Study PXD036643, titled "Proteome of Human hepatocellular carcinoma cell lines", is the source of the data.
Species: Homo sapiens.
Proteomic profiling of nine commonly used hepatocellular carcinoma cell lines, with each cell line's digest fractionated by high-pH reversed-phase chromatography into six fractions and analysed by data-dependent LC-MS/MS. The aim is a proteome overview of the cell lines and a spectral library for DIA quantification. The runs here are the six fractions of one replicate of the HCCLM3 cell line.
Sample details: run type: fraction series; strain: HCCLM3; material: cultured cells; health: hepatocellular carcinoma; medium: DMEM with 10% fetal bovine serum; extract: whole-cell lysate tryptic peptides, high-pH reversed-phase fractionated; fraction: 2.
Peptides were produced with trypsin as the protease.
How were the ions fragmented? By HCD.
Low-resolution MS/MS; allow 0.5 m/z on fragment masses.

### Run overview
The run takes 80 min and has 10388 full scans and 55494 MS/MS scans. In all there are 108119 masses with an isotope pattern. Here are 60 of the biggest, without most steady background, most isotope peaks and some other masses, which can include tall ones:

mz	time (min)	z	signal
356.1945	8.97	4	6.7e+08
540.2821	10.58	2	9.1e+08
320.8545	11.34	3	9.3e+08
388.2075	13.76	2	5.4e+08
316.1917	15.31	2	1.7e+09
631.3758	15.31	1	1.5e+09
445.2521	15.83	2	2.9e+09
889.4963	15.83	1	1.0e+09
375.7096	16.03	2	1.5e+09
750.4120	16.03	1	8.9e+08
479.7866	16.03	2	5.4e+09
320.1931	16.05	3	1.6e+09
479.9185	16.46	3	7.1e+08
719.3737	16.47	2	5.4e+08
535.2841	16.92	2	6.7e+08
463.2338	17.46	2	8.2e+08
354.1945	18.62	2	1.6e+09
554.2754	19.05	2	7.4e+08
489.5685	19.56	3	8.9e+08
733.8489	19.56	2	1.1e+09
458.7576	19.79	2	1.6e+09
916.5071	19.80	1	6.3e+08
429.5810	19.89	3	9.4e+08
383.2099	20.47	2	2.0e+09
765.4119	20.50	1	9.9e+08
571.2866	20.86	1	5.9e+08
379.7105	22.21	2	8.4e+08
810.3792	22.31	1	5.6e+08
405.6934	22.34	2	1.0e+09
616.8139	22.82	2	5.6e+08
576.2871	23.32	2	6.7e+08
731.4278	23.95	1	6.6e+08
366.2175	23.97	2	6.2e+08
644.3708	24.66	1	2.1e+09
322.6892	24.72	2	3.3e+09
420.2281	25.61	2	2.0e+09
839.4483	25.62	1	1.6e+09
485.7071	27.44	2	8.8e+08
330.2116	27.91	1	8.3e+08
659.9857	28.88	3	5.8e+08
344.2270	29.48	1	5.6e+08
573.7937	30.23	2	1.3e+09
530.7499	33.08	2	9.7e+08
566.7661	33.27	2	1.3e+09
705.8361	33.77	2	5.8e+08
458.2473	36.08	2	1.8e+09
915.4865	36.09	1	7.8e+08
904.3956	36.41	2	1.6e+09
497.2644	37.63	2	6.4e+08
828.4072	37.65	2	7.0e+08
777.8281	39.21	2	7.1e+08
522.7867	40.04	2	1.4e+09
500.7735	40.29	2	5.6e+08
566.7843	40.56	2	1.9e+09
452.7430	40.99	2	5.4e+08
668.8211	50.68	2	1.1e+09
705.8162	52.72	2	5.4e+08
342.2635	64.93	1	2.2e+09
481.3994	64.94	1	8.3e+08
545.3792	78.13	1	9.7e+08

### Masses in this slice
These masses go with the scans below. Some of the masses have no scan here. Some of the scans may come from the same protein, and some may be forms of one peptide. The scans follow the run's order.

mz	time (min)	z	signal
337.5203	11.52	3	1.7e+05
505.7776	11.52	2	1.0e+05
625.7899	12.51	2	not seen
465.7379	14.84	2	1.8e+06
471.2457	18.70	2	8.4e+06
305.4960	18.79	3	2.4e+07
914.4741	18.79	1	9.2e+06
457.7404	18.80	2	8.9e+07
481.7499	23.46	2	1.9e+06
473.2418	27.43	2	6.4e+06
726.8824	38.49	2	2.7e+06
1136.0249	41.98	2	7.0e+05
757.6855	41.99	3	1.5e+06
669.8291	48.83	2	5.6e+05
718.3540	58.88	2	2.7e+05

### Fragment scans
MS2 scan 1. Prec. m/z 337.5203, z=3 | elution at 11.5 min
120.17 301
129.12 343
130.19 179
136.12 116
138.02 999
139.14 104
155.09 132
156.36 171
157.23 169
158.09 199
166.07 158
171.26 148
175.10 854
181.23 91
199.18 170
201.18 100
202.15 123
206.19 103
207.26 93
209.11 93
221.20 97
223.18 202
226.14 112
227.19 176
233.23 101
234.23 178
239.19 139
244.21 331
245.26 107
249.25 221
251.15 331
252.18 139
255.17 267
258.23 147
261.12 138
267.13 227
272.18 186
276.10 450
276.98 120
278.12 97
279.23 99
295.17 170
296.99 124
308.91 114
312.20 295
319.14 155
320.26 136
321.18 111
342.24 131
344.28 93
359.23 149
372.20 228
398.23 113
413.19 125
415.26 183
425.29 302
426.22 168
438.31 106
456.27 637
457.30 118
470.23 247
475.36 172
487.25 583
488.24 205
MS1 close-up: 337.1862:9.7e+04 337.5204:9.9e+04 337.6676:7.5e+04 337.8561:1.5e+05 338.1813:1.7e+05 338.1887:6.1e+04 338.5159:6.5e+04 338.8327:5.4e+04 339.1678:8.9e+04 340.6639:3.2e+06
Peptide call: RSQDVLHR (prob. 99%)
From: Protein MON2 homolog (MON2, Q7Z3U7)
Peaks accounted for:
- 175.10: y1
- 312.20: y2
- 425.29: y3
- 372.20: b3
- 487.25: b4
- 226.14: b2-H2O
- 129.12: a1
- 244.21: b4^2 or b2
- 488.24: b4 isotope

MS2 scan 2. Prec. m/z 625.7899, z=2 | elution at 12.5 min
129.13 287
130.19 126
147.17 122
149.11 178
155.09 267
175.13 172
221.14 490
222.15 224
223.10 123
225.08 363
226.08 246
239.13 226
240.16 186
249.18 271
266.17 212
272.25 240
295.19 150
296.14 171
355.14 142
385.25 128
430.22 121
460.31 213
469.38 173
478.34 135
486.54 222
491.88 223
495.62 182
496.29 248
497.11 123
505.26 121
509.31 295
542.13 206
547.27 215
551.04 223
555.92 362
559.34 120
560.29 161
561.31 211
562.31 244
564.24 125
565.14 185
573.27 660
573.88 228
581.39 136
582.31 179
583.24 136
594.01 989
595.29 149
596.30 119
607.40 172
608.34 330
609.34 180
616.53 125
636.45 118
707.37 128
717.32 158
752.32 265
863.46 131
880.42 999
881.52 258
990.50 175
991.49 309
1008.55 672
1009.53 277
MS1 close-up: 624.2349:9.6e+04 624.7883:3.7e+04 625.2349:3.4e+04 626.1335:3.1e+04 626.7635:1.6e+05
Peptide call: no confident match

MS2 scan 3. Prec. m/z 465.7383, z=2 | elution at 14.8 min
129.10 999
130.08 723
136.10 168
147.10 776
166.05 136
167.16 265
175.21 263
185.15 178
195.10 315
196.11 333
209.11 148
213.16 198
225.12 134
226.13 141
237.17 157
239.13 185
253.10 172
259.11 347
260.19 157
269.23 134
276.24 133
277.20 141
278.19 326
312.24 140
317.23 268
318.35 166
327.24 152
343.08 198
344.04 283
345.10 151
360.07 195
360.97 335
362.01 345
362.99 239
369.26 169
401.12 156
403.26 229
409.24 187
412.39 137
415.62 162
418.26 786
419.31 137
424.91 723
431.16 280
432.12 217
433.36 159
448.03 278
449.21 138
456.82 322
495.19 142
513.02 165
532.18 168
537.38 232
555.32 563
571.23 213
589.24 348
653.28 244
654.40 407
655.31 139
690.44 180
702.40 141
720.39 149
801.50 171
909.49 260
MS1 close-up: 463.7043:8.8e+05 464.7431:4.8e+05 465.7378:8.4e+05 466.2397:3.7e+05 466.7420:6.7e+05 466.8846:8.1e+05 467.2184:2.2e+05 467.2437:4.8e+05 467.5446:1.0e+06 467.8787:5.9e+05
Peptide call: EM[Oxidation]VHTGLK (prob. 99%)
From: Adenylyl cyclase-associated protein 1 (CAP1, Q01518)
Peaks accounted for:
- 147.10: y1
- 260.19: y2
- 317.23: y3
- 418.26: y4
- 555.32: y5
- 278.19: y5^2
- 654.40: y6
- 801.50: y7
- 277.20: b2
- 129.10: y1-H2O
- 259.11: b2-H2O
- 495.19: b4-H2O
- 653.28: b6-H2O
- 456.82: precursor-H2O^2
- 419.31: y4 isotope
- 655.31: y6 isotope

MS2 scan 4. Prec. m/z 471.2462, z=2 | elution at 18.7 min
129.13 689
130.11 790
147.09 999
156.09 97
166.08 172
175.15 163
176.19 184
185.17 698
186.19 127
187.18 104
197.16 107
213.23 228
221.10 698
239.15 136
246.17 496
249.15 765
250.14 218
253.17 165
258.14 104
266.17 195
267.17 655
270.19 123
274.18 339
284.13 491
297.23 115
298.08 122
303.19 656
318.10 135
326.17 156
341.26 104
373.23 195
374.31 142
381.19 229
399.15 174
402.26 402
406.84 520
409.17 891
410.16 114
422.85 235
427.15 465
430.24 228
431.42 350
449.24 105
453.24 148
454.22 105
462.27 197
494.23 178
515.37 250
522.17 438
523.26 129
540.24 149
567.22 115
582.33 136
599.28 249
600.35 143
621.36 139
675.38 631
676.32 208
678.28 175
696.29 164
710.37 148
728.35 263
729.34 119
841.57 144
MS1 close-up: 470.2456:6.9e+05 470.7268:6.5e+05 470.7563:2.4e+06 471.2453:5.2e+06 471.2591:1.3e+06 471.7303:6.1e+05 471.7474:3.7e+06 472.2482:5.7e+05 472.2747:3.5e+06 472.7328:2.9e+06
Peptide call: EHC[Carbamidomethyl]LVGVK (prob. 99%)
From: N(6)-adenosine-methyltransferase catalytic subunit METTL3 (METTL3, Q86U44)
Peaks accounted for:
- 147.09: y1
- 246.17: y2
- 303.19: y3
- 402.26: y4
- 515.37: y5
- 258.14: y5^2
- 675.38: y6
- 406.84: y7^2
- 267.17: b2
- 427.15: b3
- 540.24: b4
- 696.29: b6
- 129.13: y1-H2O
- 249.15: b2-H2O
- 409.17: b3-H2O
- 522.17: b4-H2O
- 621.36: b5-H2O
- 678.28: b6-H2O
- 239.15: a2
- 399.15: a3
- 462.27: precursor-H2O^2
- 410.16: b3-H2O isotope
- 523.26: b4-H2O isotope
- 676.32: y6 isotope

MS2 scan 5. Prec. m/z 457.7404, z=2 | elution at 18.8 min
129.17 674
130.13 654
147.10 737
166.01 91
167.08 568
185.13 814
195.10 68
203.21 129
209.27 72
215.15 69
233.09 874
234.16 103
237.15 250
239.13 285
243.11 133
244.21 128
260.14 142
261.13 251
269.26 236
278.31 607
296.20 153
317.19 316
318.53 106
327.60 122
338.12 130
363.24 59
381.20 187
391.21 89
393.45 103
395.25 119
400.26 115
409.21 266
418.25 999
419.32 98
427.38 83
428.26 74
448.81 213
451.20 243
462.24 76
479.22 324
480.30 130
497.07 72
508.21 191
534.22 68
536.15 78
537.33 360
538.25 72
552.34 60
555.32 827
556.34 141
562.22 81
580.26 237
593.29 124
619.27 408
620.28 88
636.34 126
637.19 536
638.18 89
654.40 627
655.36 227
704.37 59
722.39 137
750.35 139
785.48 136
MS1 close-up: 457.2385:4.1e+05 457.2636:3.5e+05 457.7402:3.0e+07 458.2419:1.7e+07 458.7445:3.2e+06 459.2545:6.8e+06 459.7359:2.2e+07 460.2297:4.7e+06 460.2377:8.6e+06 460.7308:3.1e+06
Against scan 3, the neutral mass is about 16.00 Da lighter. Shared peaks include scan 3's y1, y2, y3, y4, y5, y5^2 and y6. Moved by the same mass: that scan's b2 to 261.13, y7 to 785.48.
Peptide call: EMVHTGLK (prob. 99%)
From: Adenylyl cyclase-associated protein 1 (CAP1, Q01518)
Peaks accounted for:
- 147.10: y1
- 260.14: y2
- 317.19: y3
- 418.25: y4
- 555.32: y5
- 278.31: y5^2
- 654.40: y6
- 785.48: y7
- 393.45: y7^2
- 261.13: b2
- 497.07: b4
- 129.17: y1-H2O
- 400.26: y4-H2O
- 636.34: y6-H2O
- 243.11: b2-H2O
- 479.22: b4-H2O
- 580.26: b5-H2O
- 750.35: b7-H2O
- 233.09: a2
- 448.81: precursor-H2O^2
- 419.32: y4 isotope
- 480.30: b4-H2O isotope
- 556.34: y5 isotope

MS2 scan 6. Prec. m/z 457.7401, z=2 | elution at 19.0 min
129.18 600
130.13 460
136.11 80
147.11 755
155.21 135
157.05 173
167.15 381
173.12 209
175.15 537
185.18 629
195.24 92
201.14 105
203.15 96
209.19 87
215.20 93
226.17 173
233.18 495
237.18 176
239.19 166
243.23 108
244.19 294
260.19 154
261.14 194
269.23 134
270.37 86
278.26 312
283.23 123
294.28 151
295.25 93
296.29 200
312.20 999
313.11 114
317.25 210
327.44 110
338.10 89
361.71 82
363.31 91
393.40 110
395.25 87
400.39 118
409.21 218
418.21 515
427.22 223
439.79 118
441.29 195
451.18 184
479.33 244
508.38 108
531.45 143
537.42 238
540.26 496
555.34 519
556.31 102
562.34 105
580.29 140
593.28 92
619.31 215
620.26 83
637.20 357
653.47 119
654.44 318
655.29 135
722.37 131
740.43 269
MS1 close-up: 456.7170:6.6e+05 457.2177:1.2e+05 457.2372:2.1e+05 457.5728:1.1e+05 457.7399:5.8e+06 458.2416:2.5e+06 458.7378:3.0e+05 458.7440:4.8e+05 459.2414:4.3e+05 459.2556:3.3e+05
The same precursor as scan 5 and at about the same time. Shared peaks include scan 5's y1, y2, y3, y4, y5, y5^2, y6 and y7^2.
Peptide call: EMVHTGLK (prob. 99%)
From: Adenylyl cyclase-associated protein 1 (CAP1, Q01518)
Peaks accounted for:
- 147.11: y1
- 260.19: y2
- 317.25: y3
- 418.21: y4
- 555.34: y5
- 278.26: y5^2
- 654.44: y6
- 393.40: y7^2
- 261.14: b2
- 129.18: y1-H2O
- 580.29: b5-H2O
- 233.18: a2
- 556.31: y5 isotope

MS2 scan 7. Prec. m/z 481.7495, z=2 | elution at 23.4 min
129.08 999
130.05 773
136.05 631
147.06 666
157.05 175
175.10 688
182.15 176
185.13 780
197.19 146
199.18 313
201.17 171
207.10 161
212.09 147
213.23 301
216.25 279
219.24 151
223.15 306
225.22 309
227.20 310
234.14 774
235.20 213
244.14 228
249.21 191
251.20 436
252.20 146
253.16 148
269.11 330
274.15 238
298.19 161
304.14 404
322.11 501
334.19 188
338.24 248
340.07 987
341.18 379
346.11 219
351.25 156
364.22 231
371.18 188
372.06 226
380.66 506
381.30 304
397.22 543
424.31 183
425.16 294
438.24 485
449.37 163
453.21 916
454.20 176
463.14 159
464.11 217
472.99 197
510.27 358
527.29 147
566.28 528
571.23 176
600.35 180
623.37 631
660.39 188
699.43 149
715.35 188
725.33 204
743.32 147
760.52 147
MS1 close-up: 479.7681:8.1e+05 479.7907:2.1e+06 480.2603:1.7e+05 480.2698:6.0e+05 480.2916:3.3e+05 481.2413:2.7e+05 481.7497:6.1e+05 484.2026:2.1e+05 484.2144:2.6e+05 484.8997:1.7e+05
Peptide call: DSHLLYSK (prob. 99%)
From: Integrator complex subunit 15 (INTS15, Q96N11)
Peaks accounted for:
- 147.06: y1
- 234.14: y2
- 397.22: y3
- 510.27: y4
- 623.37: y5
- 760.52: y6
- 380.66: y6^2
- 424.31: y7^2
- 340.07: b3
- 453.21: b4
- 566.28: b5
- 129.08: y1-H2O
- 322.11: b3-H2O
- 175.10: a2
- 472.99: precursor-H2O^2
- 136.05: imm. Y
- 454.20: b4 isotope

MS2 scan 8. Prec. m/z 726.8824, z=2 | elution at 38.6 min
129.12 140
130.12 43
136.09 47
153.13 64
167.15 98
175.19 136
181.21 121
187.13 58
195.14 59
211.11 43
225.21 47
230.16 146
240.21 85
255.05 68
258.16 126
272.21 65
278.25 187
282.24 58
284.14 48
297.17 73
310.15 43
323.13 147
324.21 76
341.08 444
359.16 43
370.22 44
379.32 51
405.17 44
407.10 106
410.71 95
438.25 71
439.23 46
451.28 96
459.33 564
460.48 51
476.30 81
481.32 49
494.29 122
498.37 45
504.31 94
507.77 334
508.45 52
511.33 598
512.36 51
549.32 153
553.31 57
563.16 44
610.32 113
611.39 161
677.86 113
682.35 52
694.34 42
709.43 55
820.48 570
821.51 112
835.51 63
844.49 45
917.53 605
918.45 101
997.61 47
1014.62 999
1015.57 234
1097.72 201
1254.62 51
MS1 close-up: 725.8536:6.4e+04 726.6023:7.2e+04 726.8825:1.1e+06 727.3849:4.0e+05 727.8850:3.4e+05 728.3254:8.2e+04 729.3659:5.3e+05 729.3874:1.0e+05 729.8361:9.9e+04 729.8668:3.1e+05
Peptide call: unknown

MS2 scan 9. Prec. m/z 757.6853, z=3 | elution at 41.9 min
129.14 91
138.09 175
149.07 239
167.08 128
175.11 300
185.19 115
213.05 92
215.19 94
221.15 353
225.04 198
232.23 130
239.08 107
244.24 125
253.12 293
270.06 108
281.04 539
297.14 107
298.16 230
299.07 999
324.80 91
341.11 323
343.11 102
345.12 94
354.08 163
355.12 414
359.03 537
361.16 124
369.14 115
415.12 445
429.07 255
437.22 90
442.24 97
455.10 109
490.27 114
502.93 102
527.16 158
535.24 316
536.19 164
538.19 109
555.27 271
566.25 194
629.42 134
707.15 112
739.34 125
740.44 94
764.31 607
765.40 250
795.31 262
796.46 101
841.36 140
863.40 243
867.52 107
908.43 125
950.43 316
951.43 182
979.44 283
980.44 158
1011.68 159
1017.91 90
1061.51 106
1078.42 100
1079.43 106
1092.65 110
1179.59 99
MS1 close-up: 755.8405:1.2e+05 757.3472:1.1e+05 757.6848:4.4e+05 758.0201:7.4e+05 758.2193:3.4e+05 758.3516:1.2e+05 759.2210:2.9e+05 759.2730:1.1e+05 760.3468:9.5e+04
Peptide call: DHTPSQELALTQSVGGDSSADR (prob. 99%)
From: N(6)-adenosine-methyltransferase catalytic subunit METTL3 (METTL3, Q86U44)
Peaks accounted for:
- 175.11: y1
- 361.16: y3
- 535.24: y5
- 707.15: y7
- 764.31: y8
- 863.40: y9
- 950.43: y10
- 1179.59: y12
- 739.34: y15^2
- 867.52: y17^2
- 253.12: b2
- 354.08: b3
- 538.19: b5
- 795.31: b7
- 908.43: b8
- 979.44: b9
- 490.27: b9^2
- 1092.65: b10
- 225.04: a2 or y4^2
- 1078.42: y11 or y21^2
- 765.40: y8 isotope
- 796.46: b7 isotope
- 951.43: y10 isotope
- 980.44: b9 isotope

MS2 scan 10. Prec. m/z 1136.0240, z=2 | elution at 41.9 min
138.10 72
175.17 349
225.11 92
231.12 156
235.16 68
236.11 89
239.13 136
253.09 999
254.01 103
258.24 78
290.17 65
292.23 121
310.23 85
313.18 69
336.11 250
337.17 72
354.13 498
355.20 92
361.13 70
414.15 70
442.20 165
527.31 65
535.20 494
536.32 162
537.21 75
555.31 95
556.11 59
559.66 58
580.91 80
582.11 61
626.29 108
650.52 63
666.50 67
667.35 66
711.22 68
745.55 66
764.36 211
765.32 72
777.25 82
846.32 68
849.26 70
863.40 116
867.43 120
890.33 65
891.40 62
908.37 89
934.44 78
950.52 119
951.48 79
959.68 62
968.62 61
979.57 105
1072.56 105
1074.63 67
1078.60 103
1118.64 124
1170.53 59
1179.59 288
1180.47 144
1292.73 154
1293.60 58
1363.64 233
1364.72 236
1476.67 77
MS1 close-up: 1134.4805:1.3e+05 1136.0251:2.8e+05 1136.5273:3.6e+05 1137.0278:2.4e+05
The same neutral mass as scan 9, at another charge and at about the same time. Recurring here: that scan's y1, y3, y5, y8, y9, y10, y12 and y17^2.
Peptide call: DHTPSQELALTQSVGGDSSADR (prob. 99%)
From: N(6)-adenosine-methyltransferase catalytic subunit METTL3 (METTL3, Q86U44)
Peaks accounted for:
- 175.17: y1
- 290.17: y2
- 361.13: y3
- 535.20: y5
- 650.52: y6
- 764.36: y8
- 863.40: y9
- 950.52: y10
- 1179.59: y12
- 1292.73: y13
- 1363.64: y14
- 1476.67: y15
- 867.43: y17^2
- 959.68: y19^2
- 253.09: b2
- 354.13: b3
- 666.50: b6
- 908.37: b8
- 979.57: b9
- 846.32: y9-NH3
- 235.16: b2-H2O
- 236.11: b2-NH3
- 336.11: b3-H2O
- 777.25: b7-H2O
- 890.33: b8-H2O
- 1074.63: b10-H2O
- 225.11: a2
- 1078.60: y11 or y21^2
- 355.20: b3 isotope
- 536.32: y5 isotope
- 765.32: y8 isotope
- 1180.47: y12 isotope
- 1293.60: y13 isotope
- 1364.72: y14 isotope

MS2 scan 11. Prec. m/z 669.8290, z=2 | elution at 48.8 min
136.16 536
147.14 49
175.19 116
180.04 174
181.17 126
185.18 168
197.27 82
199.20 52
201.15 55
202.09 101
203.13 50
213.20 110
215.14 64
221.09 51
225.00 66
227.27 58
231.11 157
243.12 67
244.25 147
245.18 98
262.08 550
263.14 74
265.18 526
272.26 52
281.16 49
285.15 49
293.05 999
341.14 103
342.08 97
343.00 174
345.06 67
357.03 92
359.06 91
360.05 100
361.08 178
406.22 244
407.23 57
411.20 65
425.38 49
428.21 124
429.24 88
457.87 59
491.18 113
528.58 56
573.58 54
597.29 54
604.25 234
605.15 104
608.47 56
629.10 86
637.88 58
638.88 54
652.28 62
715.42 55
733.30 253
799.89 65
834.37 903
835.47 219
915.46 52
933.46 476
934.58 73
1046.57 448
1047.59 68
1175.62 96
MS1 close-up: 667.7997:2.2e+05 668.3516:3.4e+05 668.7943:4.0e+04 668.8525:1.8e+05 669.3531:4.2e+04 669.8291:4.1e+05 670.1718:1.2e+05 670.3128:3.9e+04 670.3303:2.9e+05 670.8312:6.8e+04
Peptide call: YELVTELNDSR (prob. 99%)
From: Centromere protein F (CENPF, P49454)
Peaks accounted for:
- 175.19: y1
- 262.08: y2
- 491.18: y4
- 604.25: y5
- 733.30: y6
- 834.37: y7
- 933.46: y8
- 1046.57: y9
- 1175.62: y10
- 293.05: b2
- 406.22: b3
- 359.06: y3-H2O
- 360.05: y3-NH3
- 715.42: y6-H2O
- 915.46: y8-H2O
- 265.18: a2
- 407.23: b3 isotope
- 605.15: y5 isotope
- 835.47: y7 isotope
- 934.58: y8 isotope
- 1047.59: y9 isotope

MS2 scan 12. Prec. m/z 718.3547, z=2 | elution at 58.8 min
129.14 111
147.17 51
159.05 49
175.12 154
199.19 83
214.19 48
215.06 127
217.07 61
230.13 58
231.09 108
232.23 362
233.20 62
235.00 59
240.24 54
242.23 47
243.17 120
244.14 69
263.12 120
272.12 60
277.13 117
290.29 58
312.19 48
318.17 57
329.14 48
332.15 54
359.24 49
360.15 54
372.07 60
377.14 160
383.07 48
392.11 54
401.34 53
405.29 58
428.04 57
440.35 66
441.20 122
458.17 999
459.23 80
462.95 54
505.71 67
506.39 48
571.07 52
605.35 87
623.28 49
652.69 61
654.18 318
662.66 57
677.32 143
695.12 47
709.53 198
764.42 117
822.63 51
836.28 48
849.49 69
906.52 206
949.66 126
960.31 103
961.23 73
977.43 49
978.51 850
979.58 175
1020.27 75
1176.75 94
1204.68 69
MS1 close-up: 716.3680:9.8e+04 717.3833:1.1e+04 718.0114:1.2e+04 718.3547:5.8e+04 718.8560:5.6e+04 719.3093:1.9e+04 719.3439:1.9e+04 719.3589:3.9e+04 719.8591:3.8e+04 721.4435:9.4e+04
Peptide call: QDDVQEAYNLIK (prob. 40%); QNGSAWARSTTTR (prob. 15%); something unlisted (prob. 45%)
The fragments do not clearly separate these candidates.
From: Intraflagellar transport protein 56 (IFT56, A0AVF1), if the peptide is right
Peaks accounted for under the best match:
- 147.17: y1
- 978.51: y8
- 654.18: y11^2
- 359.24: b3
- 458.17: b4
- 949.66: b8
- 1176.75: b10
- 129.14: y1-H2O
- 242.23: y2-H2O
- 243.17: y2-NH3
- 440.35: b4-H2O
- 441.20: b4-NH3
- 709.53: precursor-H2O^2
- 459.23: b4 isotope
- 979.58: y8 isotope

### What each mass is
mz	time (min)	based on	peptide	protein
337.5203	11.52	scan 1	RSQDVLHR	MON2
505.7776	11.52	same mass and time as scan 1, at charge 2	RSQDVLHR	MON2
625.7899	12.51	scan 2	not assigned	-
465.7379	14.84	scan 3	EM[Oxidation]VHTGLK	CAP1
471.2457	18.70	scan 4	EHC[Carbamidomethyl]LVGVK	METTL3
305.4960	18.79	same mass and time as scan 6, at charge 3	EMVHTGLK	CAP1
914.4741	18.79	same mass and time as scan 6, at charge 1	EMVHTGLK	CAP1
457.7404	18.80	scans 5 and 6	EMVHTGLK	CAP1
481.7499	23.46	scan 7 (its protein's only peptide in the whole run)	DSHLLYSK	INTS15 (rests on one peptide)
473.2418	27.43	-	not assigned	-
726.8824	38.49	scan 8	not assigned	-
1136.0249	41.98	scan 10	DHTPSQELALTQSVGGDSSADR	METTL3
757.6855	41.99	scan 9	DHTPSQELALTQSVGGDSSADR	METTL3
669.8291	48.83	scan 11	YELVTELNDSR	CENPF
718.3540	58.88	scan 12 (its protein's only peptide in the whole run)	QDDVQEAYNLIK (only a guess)	IFT56, if the peptide is right (rests on one peptide)

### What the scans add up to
- Scans 4, 9 and 10: 2 peptides of N(6)-adenosine-methyltransferase catalytic subunit METTL3 (METTL3, Q86U44). These scans cover residues 346-367 and 481-488 of its 580 residues.